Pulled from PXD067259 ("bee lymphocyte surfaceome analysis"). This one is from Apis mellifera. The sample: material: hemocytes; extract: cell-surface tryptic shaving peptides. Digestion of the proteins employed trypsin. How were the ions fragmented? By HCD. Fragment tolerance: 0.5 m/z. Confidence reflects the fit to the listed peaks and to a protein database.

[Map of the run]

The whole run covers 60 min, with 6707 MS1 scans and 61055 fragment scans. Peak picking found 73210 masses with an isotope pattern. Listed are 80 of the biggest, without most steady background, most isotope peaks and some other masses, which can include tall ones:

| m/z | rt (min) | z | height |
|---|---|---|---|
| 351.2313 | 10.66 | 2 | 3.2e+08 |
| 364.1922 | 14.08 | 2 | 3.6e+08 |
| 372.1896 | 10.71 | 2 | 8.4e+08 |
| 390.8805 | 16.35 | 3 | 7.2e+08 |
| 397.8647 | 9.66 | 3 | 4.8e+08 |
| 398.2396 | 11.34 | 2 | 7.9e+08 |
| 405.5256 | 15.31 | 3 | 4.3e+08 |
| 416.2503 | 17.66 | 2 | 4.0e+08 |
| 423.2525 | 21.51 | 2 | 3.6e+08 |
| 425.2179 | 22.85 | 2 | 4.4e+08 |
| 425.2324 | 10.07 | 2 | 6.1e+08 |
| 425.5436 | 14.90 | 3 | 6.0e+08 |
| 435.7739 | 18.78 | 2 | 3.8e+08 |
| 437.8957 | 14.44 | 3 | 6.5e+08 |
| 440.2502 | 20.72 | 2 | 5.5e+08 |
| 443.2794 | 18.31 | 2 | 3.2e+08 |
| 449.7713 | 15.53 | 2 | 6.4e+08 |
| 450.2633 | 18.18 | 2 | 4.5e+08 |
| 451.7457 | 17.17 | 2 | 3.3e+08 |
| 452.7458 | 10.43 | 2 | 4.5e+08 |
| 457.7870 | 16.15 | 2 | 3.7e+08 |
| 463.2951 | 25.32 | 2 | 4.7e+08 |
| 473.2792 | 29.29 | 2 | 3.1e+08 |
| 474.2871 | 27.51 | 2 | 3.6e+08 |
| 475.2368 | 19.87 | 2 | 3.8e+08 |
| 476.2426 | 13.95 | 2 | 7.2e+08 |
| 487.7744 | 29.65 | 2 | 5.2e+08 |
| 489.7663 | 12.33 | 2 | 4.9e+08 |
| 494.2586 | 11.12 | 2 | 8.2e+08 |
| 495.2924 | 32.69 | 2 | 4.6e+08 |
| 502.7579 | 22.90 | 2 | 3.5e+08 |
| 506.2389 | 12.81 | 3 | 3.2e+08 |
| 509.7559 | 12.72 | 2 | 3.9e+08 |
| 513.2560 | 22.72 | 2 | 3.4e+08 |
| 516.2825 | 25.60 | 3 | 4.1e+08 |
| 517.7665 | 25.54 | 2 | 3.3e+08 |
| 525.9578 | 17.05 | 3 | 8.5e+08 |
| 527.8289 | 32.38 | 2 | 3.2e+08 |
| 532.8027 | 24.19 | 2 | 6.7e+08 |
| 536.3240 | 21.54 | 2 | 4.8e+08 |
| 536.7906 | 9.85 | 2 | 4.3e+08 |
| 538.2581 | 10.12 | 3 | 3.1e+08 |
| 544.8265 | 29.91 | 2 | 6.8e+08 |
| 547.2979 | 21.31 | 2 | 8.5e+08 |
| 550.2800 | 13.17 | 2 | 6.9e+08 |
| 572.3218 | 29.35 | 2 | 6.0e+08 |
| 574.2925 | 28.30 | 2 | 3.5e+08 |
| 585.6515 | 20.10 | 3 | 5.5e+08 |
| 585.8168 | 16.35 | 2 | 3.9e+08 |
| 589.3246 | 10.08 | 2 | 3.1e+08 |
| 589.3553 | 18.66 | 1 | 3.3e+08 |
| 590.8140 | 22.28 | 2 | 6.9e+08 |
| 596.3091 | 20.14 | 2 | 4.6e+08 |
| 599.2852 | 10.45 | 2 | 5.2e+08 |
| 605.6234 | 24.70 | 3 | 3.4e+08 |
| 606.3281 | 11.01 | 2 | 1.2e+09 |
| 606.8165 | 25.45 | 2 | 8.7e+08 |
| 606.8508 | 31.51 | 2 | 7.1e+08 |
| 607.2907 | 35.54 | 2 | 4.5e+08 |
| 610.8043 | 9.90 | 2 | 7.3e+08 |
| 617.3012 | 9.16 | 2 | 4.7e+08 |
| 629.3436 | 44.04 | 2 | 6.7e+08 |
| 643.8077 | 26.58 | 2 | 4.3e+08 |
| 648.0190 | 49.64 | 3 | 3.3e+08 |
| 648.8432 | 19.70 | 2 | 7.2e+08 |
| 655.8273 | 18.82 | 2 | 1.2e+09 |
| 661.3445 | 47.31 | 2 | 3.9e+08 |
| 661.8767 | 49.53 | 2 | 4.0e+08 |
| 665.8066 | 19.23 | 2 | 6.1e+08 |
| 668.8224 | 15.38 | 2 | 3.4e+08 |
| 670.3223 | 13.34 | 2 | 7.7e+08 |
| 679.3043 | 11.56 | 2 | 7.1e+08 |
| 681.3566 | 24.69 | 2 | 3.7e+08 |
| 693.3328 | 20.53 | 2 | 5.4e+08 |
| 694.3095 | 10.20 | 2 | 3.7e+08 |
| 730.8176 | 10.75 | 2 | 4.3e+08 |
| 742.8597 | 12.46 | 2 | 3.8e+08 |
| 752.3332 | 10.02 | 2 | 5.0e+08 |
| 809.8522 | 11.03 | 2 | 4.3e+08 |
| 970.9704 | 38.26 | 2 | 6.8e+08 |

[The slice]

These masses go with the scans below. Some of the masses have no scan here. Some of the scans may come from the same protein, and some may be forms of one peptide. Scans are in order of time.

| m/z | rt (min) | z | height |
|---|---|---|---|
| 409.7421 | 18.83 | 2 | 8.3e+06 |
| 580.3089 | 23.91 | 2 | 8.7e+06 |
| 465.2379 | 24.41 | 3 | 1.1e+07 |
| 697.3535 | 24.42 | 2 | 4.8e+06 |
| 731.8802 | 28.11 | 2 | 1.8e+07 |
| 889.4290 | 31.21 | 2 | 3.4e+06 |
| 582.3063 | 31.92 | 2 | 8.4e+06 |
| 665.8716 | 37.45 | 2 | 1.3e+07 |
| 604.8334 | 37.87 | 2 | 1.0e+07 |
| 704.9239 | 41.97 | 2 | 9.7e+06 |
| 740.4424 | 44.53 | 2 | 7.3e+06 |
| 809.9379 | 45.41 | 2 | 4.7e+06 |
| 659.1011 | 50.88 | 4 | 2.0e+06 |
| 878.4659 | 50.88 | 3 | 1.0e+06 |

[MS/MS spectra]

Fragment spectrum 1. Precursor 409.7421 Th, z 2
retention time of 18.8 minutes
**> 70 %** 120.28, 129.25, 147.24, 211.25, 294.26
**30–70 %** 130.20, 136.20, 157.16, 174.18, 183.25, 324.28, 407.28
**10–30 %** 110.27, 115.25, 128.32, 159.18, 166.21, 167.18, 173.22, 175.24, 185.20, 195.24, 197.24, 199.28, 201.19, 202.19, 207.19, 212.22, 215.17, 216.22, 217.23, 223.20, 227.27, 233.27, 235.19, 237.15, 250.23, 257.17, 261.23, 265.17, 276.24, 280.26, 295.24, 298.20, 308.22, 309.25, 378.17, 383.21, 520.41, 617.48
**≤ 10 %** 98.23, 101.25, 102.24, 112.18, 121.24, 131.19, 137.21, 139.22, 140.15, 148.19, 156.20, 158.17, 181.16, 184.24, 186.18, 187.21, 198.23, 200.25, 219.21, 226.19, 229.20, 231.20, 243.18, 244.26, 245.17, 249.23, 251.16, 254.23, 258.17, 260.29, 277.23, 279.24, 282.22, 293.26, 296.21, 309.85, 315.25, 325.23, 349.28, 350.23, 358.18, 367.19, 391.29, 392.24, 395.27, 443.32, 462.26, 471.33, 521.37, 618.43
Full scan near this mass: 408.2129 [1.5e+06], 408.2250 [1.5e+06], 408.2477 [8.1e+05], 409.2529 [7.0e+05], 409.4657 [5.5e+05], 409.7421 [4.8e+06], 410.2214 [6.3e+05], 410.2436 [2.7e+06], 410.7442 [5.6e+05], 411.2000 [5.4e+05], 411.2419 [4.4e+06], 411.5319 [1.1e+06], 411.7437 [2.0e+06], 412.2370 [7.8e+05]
Match: NSPIIFK
Confidence: probable, 95%
Protein: Presequence protease, mitochondrial (413657, A0A7M7H675)
Marked peaks:
mz,ion
120.28,immonium F
129.25,y1-H2O
147.24,y1
174.18,a2
185.20,b2-NH3
202.19,b2
276.24,y2-H2O
282.22,b3-NH3
294.26,y2
395.27,b4-NH3
407.28,y3
520.41,y4
521.37,y4+i
617.48,y5
618.43,y5+i

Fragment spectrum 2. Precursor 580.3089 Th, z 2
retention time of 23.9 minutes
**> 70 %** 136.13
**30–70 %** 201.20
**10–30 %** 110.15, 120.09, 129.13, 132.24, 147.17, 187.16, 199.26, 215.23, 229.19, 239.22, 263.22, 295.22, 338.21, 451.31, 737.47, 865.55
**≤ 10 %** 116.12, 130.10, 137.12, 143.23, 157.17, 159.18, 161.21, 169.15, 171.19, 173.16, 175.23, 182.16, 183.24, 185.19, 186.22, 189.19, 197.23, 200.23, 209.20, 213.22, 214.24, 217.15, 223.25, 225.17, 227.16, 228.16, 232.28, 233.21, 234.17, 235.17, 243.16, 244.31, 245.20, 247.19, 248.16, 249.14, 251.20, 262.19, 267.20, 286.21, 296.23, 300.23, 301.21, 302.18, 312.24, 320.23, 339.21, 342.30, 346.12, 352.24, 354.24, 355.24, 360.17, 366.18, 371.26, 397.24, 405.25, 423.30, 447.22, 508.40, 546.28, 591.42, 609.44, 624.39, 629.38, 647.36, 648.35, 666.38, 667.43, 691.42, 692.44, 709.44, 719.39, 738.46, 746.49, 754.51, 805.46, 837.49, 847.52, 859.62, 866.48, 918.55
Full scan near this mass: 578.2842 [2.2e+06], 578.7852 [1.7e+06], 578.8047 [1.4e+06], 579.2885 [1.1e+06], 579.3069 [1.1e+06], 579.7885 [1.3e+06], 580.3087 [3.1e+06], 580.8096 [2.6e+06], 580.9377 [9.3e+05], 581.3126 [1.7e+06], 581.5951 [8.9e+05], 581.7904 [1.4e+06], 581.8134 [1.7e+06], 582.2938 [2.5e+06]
Match: LSHLGTGAQYL
Confidence: confident, 99%
Protein: Presequence protease, mitochondrial (413657, A0A7M7H675)
Marked peaks:
mz,ion
110.15,immonium H
132.24,y1
136.13,immonium Y
173.16,a2
201.20,b2
295.22,y2
320.23,b3-H2O
338.21,b3
405.25,y3-H2O
451.31,b4
508.40,b5
591.42,b6-H2O
609.44,b6
666.38,b7
667.43,b7+i
691.42,y7-H2O
692.44,y7-NH3
737.47,b8
738.46,b8+i
805.46,y8-NH3
847.52,b9-H2O
865.55,b9
866.48,b9+i

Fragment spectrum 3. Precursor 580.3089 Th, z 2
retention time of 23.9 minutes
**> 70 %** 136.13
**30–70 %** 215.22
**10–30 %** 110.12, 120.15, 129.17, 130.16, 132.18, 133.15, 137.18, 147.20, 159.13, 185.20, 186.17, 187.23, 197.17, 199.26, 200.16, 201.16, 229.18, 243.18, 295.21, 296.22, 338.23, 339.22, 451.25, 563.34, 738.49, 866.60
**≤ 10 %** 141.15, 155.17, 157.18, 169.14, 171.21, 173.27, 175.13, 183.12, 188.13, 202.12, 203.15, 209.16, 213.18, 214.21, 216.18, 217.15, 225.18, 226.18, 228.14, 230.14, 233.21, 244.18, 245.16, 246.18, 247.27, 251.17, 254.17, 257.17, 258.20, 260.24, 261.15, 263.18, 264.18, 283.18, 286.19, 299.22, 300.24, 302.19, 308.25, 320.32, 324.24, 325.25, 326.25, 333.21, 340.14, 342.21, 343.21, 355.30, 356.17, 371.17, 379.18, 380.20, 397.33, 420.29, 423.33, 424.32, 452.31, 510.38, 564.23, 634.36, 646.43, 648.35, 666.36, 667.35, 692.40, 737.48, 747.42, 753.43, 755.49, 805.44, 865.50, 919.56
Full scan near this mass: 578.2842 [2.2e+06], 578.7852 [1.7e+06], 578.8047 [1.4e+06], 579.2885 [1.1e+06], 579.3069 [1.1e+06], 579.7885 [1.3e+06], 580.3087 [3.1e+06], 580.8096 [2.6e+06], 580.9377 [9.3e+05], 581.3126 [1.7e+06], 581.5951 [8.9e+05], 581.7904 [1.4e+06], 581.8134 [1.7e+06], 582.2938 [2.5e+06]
Same precursor as scan 2 and at about the same time. The peaks in common include that scan's b2, b3, b4, b7, b8, b9, y1 and y2.
Match: LSHLGTGAQYL
Confidence: confident, 99%
Protein: Presequence protease, mitochondrial (413657, A0A7M7H675)
Marked peaks:
mz,ion
110.12,immonium H
132.18,y1
136.13,immonium Y
173.27,a2
183.12,b2-H2O
201.16,b2
295.21,y2
320.32,b3-H2O
338.23,b3
451.25,b4
634.36,y6-H2O
648.35,b7-H2O
666.36,b7
692.40,y7-NH3
737.48,b8
805.44,y8-NH3
865.50,b9

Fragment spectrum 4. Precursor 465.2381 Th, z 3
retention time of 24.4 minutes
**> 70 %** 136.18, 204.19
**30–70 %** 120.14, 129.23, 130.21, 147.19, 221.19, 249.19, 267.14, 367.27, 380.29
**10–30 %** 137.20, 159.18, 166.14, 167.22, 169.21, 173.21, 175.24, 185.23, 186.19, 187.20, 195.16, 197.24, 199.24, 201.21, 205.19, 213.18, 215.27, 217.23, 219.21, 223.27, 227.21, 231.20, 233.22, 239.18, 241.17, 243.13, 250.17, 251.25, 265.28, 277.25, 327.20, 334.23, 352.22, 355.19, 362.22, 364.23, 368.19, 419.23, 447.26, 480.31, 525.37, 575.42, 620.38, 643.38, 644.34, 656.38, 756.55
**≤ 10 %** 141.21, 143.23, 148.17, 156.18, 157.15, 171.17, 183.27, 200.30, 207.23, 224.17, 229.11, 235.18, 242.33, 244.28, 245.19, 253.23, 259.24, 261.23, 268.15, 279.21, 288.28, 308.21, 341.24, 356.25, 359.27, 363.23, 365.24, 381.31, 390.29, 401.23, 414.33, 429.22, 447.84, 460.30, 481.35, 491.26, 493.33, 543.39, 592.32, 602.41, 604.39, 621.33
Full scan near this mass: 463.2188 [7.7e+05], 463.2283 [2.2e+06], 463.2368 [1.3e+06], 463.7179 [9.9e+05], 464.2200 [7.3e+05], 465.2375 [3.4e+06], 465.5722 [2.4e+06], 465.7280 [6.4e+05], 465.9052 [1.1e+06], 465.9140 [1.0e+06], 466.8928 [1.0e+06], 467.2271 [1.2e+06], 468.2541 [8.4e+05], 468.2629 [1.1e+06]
Match: EEIEHIYIYGK
Confidence: confident, 99%
Protein: Presequence protease, mitochondrial (413657, A0A7M7H675)
Marked peaks:
mz,ion
129.23,y1-H2O
136.18,immonium Y
147.19,y1
186.19,y2-H2O
204.19,y2
259.24,b2
367.27,y3
368.19,y3+i
447.26,y7²⁺
480.31,y4
481.35,y4+i
643.38,y5
644.34,y5+i
756.55,y6

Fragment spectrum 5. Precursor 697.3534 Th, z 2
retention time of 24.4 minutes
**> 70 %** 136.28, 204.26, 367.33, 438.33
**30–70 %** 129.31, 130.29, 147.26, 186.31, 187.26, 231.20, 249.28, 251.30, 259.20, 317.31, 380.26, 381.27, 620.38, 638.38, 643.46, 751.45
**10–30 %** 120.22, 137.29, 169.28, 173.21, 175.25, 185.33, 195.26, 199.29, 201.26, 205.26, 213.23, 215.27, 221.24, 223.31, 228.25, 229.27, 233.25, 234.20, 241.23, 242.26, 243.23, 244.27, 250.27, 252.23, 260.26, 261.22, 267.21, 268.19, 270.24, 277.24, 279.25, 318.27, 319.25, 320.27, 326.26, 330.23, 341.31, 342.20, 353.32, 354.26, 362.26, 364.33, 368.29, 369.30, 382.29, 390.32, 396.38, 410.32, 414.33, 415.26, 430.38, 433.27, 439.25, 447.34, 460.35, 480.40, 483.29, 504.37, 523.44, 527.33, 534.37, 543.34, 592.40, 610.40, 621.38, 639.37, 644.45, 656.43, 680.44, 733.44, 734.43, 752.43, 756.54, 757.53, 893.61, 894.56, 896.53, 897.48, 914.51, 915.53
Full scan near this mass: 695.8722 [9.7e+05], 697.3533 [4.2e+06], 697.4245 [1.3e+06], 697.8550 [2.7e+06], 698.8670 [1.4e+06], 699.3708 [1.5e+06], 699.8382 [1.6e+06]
The same neutral mass as scan 4, at another charge and at about the same time. Recurring here: that scan's b2, y1, y2, y3, y4, y5 and y6.
Match: EEIEHIYIYGK
Confidence: confident, 99%
Protein: Presequence protease, mitochondrial (413657, A0A7M7H675)
Marked peaks:
mz,ion
136.28,immonium Y
147.26,y1
186.31,y2-H2O
204.26,y2
231.20,a2
241.23,b2-H2O
259.20,b2
367.33,y3
368.29,y3+i
480.40,y4
483.29,b4-H2O
620.38,b5-H2O
621.38,b5-H2O+i
638.38,b5
639.37,b5+i
643.46,y5
644.45,y5+i
733.44,b6-H2O
734.43,b6-H2O+i
751.45,b6
752.43,b6+i
756.54,y6
757.53,y6+i
893.61,y7
896.53,b7-H2O
897.48,b7-H2O+i
914.51,b7
915.53,b7+i

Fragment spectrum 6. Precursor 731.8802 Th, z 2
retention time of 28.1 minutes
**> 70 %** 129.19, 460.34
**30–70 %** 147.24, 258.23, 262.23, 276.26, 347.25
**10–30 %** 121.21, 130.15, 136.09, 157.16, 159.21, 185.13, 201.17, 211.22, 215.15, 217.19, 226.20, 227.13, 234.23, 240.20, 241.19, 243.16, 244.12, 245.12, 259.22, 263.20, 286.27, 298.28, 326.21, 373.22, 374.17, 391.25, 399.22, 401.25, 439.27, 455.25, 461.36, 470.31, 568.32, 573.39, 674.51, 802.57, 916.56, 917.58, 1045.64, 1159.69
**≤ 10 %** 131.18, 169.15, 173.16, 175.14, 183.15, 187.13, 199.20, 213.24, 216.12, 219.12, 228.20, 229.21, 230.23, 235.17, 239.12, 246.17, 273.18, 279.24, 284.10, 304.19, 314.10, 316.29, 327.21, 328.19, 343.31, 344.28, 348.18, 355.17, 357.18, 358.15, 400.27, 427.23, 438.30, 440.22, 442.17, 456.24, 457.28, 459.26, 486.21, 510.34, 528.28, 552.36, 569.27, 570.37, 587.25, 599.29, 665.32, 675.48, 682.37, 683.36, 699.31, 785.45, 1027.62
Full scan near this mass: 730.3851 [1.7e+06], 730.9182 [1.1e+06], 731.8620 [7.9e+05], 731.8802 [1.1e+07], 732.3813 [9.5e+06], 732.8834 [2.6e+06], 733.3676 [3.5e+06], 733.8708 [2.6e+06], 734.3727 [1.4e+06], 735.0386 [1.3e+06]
Match: GVFNENQTILAEK
Confidence: confident, 99%
Protein: Presequence protease, mitochondrial (413657, A0A7M7H675)
Marked peaks:
mz,ion
129.19,a2
147.24,y1
157.16,b2
258.23,y2-H2O
276.26,y2 or a3
286.27,b3-H2O
304.19,b3
347.25,y3
401.25,b4-NH3
460.34,y4
461.36,y4+i
573.39,y5
674.51,y6
675.48,y6+i
802.57,y7
916.56,y8
917.58,y8+i
1027.62,y9-H2O
1045.64,y9
1159.69,y10

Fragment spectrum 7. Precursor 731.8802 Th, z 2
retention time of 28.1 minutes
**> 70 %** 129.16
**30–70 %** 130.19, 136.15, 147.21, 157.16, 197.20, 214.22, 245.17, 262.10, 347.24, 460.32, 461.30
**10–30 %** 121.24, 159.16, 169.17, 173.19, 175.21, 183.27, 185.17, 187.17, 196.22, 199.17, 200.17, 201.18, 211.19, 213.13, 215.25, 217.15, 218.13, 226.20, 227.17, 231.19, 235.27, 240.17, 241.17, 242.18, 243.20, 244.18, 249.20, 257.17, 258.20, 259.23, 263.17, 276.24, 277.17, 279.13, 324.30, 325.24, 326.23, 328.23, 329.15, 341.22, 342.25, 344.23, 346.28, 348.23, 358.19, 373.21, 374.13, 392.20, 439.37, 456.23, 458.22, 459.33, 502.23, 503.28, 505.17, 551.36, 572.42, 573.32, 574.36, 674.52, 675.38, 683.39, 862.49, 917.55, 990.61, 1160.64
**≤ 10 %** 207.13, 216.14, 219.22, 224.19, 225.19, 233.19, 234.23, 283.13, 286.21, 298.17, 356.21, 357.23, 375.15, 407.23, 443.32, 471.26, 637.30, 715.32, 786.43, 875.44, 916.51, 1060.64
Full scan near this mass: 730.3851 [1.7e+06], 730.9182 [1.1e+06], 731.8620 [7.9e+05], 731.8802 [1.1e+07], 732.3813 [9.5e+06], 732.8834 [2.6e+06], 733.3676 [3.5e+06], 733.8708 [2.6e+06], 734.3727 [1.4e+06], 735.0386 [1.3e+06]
Same precursor as scan 6 and at about the same time. Shared peaks include that scan's b2, y1, y3, y4, y5, y6 and y8.
Match: GVFNENQTILAEK
Confidence: confident, 99%
Protein: Presequence protease, mitochondrial (413657, A0A7M7H675)
Marked peaks:
mz,ion
129.16,a2
147.21,y1
157.16,b2
258.20,y2-H2O
276.24,y2 or a3
286.21,b3-H2O
347.24,y3
443.32,y4-NH3
460.32,y4
573.32,y5
674.52,y6
916.51,y8

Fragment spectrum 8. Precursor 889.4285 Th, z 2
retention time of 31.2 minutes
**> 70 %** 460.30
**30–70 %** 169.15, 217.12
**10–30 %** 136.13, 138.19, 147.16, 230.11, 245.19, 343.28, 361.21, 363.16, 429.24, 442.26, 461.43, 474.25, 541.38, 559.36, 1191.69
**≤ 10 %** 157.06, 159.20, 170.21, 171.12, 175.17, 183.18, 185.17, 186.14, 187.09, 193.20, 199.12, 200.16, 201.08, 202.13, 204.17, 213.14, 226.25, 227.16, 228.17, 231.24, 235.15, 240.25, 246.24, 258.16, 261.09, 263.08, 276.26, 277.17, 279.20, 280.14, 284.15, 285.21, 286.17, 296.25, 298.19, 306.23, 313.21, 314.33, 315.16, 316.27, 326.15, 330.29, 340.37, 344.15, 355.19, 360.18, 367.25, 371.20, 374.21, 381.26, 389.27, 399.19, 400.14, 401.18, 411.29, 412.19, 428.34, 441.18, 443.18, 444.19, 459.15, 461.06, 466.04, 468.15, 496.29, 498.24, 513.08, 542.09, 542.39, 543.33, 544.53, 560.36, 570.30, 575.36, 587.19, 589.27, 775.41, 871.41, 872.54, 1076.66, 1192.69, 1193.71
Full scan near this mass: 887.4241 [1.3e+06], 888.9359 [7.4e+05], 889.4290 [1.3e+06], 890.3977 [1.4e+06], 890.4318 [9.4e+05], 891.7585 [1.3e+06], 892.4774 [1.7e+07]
Match: LMDNIDTSISEVPSEK
Confidence: confident, 99%
Protein: Presequence protease, mitochondrial (413657, A0A7M7H675)
Marked peaks:
mz,ion
147.16,y1
217.12,a2
227.16,b2-H2O
228.17,b2-NH3
245.19,b2
258.16,y2-H2O
276.26,y2
360.18,b3
363.16,y3
442.26,y4-H2O
460.30,y4
474.25,b4
541.38,y5-H2O
559.36,y5
560.36,y5+i
570.30,b5-NH3
1076.66,y10
1191.69,y11
1192.69,y11+i

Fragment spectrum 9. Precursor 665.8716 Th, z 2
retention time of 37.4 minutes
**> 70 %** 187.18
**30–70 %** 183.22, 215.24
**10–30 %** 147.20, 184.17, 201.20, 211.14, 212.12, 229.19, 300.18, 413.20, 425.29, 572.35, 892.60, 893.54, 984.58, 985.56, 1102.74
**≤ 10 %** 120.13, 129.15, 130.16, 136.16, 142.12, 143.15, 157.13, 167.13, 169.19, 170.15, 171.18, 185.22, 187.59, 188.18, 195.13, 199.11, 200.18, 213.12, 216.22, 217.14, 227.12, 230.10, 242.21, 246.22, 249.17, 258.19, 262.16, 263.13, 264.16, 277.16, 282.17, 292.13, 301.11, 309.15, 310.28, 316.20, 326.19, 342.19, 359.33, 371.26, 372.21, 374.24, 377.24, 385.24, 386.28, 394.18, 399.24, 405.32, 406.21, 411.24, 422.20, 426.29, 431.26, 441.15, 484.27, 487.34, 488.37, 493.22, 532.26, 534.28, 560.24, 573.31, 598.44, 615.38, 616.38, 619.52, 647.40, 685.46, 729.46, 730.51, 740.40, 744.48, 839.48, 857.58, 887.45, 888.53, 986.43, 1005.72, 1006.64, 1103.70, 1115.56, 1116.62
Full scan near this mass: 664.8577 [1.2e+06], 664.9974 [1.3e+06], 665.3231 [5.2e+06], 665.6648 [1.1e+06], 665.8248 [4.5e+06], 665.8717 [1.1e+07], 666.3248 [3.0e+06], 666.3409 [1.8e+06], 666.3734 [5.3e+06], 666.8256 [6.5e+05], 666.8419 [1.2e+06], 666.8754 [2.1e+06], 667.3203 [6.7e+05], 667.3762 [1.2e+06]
Match: NNPIYLQELVK
Confidence: confident, 99%
Protein: Presequence protease, mitochondrial (413657, A0A7M7H675)
Marked peaks:
mz,ion
129.15,y1-H2O
136.16,immonium Y
147.20,y1
201.20,a2
211.14,b2-H2O
212.12,b2-NH3
229.19,b2
246.22,y2
309.15,b3-NH3
326.19,b3
359.33,y3
411.24,a4
422.20,b4-NH3
488.37,y4
598.44,y5-H2O
616.38,y5
729.46,y6
730.51,y6+i
892.60,y7
893.54,y7+i
1005.72,y8
1006.64,y8+i
1102.74,y9
1103.70,y9+i

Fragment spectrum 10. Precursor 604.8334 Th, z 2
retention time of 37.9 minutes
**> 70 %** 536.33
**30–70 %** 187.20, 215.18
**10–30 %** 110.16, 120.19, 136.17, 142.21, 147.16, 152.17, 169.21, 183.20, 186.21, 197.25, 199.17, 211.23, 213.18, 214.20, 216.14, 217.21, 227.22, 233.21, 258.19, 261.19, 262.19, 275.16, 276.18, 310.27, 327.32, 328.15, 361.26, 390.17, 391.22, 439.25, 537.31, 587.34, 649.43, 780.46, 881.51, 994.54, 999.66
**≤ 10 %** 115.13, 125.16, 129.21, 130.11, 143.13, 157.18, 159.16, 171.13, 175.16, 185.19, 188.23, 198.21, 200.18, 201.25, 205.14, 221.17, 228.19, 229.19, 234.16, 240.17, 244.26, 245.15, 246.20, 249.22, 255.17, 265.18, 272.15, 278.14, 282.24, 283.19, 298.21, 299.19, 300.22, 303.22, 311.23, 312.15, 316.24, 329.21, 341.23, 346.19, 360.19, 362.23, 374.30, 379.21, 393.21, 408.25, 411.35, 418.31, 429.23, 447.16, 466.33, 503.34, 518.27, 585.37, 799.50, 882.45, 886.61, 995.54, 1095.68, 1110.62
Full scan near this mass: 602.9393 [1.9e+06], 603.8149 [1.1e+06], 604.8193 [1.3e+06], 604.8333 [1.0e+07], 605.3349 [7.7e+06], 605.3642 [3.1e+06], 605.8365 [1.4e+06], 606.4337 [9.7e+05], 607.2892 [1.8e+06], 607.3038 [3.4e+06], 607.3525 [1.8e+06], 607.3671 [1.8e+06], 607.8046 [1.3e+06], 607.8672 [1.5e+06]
Match: LTLTMLPYEK
Confidence: confident, 99%
Protein: Presequence protease, mitochondrial (413657, A0A7M7H675)
Marked peaks:
mz,ion
129.21,y1-H2O
136.17,immonium Y
147.16,y1
187.20,a2
197.25,b2-H2O
215.18,b2
258.19,y2-H2O
276.18,y2
300.22,a3
310.27,b3-H2O
328.15,b3
411.35,b4-H2O
429.23,b4
439.25,y3
518.27,y4-H2O
536.33,y4
537.31,y4+i
649.43,y5
780.46,y6
881.51,y7
882.45,y7+i
994.54,y8
995.54,y8+i
1095.68,y9

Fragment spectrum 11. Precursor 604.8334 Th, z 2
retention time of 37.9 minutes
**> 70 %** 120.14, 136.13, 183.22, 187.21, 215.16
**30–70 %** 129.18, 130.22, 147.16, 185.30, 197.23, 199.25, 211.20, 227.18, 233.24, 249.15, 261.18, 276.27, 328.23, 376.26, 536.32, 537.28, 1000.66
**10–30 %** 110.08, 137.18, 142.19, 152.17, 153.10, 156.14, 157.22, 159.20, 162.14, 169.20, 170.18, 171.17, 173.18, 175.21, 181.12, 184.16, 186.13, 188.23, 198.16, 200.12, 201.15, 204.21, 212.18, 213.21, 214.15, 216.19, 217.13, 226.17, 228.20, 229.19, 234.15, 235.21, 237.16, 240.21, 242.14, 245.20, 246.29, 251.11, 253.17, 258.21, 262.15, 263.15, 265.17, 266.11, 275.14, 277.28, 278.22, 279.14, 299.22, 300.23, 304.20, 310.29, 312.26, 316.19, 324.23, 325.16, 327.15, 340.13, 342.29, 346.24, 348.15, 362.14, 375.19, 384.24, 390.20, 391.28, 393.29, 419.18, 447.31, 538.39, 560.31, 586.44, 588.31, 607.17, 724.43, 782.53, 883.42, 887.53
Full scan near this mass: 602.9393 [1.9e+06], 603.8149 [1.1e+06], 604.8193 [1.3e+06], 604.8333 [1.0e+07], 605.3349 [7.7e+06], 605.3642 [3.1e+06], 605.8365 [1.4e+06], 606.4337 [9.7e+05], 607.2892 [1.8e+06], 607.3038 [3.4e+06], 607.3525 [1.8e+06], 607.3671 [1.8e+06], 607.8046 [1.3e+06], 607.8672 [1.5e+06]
Same precursor as scan 10 and at about the same time. The peaks in common include scan 10's b2, b3, y1, y2 and y4.
Match: LTLTMLPYEK
Confidence: confident, 99%
Protein: Presequence protease, mitochondrial (413657, A0A7M7H675)
Marked peaks:
mz,ion
129.18,y1-H2O
136.13,immonium Y
147.16,y1
187.21,a2
197.23,b2-H2O
215.16,b2
258.21,y2-H2O
276.27,y2
300.23,a3
310.29,b3-H2O
328.23,b3
536.32,y4
560.31,b5

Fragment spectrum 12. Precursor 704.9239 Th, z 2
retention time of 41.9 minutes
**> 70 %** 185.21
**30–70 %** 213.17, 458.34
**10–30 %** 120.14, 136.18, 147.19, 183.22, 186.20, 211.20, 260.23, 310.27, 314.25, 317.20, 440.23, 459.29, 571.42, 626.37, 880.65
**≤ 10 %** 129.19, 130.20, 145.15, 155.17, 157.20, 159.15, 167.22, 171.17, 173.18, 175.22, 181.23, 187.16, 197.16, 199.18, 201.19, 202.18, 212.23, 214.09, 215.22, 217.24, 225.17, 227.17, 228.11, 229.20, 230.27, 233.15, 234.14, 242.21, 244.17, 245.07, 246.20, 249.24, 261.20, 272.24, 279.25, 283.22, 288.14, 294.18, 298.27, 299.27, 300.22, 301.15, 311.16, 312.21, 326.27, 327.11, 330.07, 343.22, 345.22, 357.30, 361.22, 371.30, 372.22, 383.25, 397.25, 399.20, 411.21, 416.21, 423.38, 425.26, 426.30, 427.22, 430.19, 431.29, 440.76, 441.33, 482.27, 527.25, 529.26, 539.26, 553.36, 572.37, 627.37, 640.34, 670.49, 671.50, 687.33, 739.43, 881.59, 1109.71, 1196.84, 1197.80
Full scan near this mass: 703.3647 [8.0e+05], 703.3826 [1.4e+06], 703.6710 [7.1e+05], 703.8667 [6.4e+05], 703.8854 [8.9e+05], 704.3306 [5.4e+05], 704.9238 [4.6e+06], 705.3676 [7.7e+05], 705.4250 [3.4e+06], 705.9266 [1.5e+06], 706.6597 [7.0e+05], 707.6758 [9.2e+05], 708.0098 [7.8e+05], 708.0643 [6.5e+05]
Match: VISGGDPLVIPTLK
Confidence: confident, 99%
Protein: Presequence protease, mitochondrial (413657, A0A7M7H675)
Marked peaks:
mz,ion
129.19,y1-H2O
147.19,y1
185.21,a2
213.17,b2
242.21,y2-H2O
260.23,y2
272.24,a3
283.22,b3-NH3
300.22,b3
357.30,b4
361.22,y3
440.23,y4-H2O
458.34,y4
459.29,y4+i
529.26,b6
553.36,y5-H2O
571.42,y5
572.37,y5+i
626.37,b7
627.37,b7+i
670.49,y6
671.50,y6+i
739.43,b8
880.65,y8
881.59,y8+i
1109.71,y11
1196.84,y12
1197.80,y12+i

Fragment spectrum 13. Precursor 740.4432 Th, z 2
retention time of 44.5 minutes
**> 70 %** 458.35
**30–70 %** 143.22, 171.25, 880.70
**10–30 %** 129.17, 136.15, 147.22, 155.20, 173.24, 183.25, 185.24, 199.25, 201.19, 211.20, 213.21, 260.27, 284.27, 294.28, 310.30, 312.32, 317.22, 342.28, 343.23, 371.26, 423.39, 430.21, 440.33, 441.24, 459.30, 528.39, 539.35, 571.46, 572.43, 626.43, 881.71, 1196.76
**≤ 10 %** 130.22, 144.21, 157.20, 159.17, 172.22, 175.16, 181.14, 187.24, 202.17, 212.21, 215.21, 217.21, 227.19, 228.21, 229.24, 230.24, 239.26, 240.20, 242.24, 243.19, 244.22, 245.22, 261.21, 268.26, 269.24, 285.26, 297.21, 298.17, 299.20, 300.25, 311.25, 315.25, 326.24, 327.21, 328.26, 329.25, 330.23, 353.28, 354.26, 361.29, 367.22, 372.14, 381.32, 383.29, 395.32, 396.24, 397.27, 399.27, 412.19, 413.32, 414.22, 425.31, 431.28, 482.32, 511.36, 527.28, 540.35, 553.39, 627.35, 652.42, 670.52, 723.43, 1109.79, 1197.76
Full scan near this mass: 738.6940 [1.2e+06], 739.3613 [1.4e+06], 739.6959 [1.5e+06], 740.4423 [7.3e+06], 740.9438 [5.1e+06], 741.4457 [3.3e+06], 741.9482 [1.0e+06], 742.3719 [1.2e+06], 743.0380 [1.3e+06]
Compared with scan 12, the neutral mass is about 71.04 Da heavier. Shared peaks include that scan's y2, y3, y4, y5, y6, y8, y11 and y12. Moved by the same mass: that scan's b2 to 284.27 (b3 here), b3 to 371.26 (b4 here).
Match: AVISGGDPLVIPTLK
Confidence: confident, 99%
Protein: Presequence protease, mitochondrial (413657, A0A7M7H675)
Marked peaks:
mz,ion
129.17,y1-H2O
143.22,a2
147.22,y1
171.25,b2
242.24,y2-H2O
260.27,y2
284.27,b3
353.28,b4-H2O
361.29,y3
371.26,b4
440.33,y4-H2O
458.35,y4
459.30,y4+i
553.39,y5-H2O
571.46,y5
572.43,y5+i
652.42,y6-H2O
670.52,y6
880.70,y8
881.71,y8+i
1109.79,y11
1196.76,y12
1197.76,y12+i

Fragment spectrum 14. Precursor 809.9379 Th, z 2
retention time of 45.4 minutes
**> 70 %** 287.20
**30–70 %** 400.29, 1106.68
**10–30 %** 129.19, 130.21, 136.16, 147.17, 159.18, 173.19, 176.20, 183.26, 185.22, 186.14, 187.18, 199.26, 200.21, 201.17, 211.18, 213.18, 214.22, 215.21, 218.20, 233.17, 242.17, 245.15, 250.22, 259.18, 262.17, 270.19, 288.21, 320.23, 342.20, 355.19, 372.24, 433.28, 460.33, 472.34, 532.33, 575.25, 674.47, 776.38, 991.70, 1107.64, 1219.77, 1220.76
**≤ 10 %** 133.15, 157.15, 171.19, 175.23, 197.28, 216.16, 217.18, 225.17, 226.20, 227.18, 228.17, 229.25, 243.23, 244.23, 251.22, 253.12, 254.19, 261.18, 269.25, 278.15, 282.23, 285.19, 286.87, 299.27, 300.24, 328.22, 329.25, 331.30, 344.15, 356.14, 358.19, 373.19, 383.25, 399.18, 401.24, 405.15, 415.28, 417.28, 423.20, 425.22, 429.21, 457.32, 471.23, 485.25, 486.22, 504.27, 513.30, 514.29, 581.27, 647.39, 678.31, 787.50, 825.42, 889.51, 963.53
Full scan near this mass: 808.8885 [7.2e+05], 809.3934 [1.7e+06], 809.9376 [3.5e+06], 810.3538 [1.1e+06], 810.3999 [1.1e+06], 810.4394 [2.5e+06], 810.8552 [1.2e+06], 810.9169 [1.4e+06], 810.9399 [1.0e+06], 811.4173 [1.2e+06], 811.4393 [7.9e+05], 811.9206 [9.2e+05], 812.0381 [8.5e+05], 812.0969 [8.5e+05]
Match: TGQIIN[Deamidated]GFIVDEIAK
Confidence: confident, 99%
Protein: Presequence protease, mitochondrial (413657, A0A7M7H675)
Marked peaks:
mz,ion
129.19,y1-H2O
147.17,y1
159.18,b2
201.17,y2-NH3
218.20,y2
259.18,a3
269.25,b3-H2O
270.19,b3-NH3
287.20,b3
331.30,y3
372.24,a4
383.25,b4-NH3
400.29,b4
401.24,b4+i
460.33,y4
513.30,b5
575.25,y5
674.47,y6
787.50,y7
991.70,y9
1106.68,y10
1107.64,y10+i
1219.77,y11
1220.76,y11+i

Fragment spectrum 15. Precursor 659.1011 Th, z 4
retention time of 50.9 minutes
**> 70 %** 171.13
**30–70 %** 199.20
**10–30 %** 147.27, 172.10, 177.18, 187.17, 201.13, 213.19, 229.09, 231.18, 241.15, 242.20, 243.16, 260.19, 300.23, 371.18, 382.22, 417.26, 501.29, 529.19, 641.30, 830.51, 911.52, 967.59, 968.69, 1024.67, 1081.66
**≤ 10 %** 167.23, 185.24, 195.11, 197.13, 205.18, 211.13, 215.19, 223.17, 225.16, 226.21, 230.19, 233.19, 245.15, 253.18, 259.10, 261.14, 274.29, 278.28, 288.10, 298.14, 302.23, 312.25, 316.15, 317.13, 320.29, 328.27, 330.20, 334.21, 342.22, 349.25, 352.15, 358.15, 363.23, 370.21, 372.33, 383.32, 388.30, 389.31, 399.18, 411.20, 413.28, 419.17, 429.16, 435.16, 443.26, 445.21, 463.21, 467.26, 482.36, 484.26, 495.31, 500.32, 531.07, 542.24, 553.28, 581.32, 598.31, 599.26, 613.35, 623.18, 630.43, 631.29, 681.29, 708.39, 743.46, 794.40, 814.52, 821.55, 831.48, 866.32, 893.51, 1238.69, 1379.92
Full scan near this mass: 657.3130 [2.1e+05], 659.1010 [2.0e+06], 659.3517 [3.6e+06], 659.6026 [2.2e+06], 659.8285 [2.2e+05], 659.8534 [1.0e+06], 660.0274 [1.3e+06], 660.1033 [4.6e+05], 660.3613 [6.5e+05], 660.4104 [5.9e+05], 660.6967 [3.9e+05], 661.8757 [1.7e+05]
Match: VVEEGFIEDHVEAVLHSIELQLK
Confidence: confident, 99%
Protein: Presequence protease, mitochondrial (413657, A0A7M7H675)
Marked peaks:
mz,ion
147.27,y1
171.13,a2
199.20,b2
229.09,b4²⁺
243.16,y2-NH3
260.19,y2
300.23,a3
328.27,b3
370.21,y3-H2O
371.18,y3-NH3
388.30,y3
501.29,y4
613.35,y5-NH3
630.43,y5
743.46,y6
830.51,y7
831.48,y7+i
893.51,b16-H2O²⁺
967.59,y8
1379.92,y12

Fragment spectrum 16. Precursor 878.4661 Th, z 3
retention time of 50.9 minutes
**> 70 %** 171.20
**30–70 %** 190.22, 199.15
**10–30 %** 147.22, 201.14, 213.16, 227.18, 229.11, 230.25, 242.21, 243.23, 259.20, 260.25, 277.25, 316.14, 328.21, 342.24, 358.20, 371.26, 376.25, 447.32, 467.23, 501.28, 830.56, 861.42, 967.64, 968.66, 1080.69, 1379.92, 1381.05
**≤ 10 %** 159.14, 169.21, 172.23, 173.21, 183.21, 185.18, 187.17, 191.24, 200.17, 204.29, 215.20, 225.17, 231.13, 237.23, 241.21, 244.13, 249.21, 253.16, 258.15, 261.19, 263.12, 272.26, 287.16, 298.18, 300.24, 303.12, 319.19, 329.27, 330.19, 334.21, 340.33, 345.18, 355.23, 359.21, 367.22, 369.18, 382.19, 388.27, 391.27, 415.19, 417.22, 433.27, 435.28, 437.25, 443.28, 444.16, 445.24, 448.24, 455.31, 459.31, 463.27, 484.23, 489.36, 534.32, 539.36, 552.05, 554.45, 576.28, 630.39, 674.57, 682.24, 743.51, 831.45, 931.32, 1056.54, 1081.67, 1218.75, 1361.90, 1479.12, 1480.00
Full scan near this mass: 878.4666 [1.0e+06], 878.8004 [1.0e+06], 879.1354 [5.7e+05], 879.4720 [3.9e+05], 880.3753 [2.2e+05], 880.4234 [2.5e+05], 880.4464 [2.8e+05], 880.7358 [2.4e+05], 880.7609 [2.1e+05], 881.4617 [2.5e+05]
Same neutral mass as scan 15, at another charge and at about the same time. Recurring here: scan 15's y2, y3, y4, y5, y6, y7, y8 and y12.
Match: VVEEGFIEDHVEAVLHSIELQLK
Confidence: confident, 99%
Protein: Presequence protease, mitochondrial (413657, A0A7M7H675)
Marked peaks:
mz,ion
147.22,y1
171.20,a2
199.15,b2
242.21,y2-H2O
260.25,y2
300.24,a3
328.21,b3
371.26,y3-NH3
388.27,y3
501.28,y4
630.39,y5
743.51,y6
830.56,y7
831.45,y7+i
967.64,y8
968.66,y8+i
1080.69,y9
1081.67,y9+i
1379.92,y12
1381.05,y12+i

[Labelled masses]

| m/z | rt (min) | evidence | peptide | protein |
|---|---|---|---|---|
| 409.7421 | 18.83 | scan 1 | NSPIIFK | Presequence protease, mitochondrial (A0A7M7H675) |
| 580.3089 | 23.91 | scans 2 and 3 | LSHLGTGAQYL | Presequence protease, mitochondrial (A0A7M7H675) |
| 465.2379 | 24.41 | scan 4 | EEIEHIYIYGK | Presequence protease, mitochondrial (A0A7M7H675) |
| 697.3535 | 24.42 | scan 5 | EEIEHIYIYGK | Presequence protease, mitochondrial (A0A7M7H675) |
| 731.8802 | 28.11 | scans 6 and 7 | GVFNENQTILAEK | Presequence protease, mitochondrial (A0A7M7H675) |
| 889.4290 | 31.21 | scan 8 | LMDNIDTSISEVPSEK | Presequence protease, mitochondrial (A0A7M7H675) |
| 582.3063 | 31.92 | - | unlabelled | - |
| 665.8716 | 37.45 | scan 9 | NNPIYLQELVK | Presequence protease, mitochondrial (A0A7M7H675) |
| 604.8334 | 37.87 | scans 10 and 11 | LTLTMLPYEK | Presequence protease, mitochondrial (A0A7M7H675) |
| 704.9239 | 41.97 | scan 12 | VISGGDPLVIPTLK | Presequence protease, mitochondrial (A0A7M7H675) |
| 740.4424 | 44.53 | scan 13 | AVISGGDPLVIPTLK | Presequence protease, mitochondrial (A0A7M7H675) |
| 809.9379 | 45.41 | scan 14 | TGQIIN[Deamidated]GFIVDEIAK | Presequence protease, mitochondrial (A0A7M7H675) |
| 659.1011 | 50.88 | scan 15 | VVEEGFIEDHVEAVLHSIELQLK | Presequence protease, mitochondrial (A0A7M7H675) |
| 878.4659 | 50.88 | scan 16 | VVEEGFIEDHVEAVLHSIELQLK | Presequence protease, mitochondrial (A0A7M7H675) |

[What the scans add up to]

- Scans 1, 2, 3, 4, 5, 6, 7, 8, 9, 10, 11, 12, 13, 14, 15 and 16: 11 peptides of Presequence protease, mitochondrial (413657, A0A7M7H675). These scans cover residues 51-65, 76-86, 202-208, 217-229, 241-255, 296-311, 425-447, 490-500, 510-519 and 542-552 of its 1033 residues.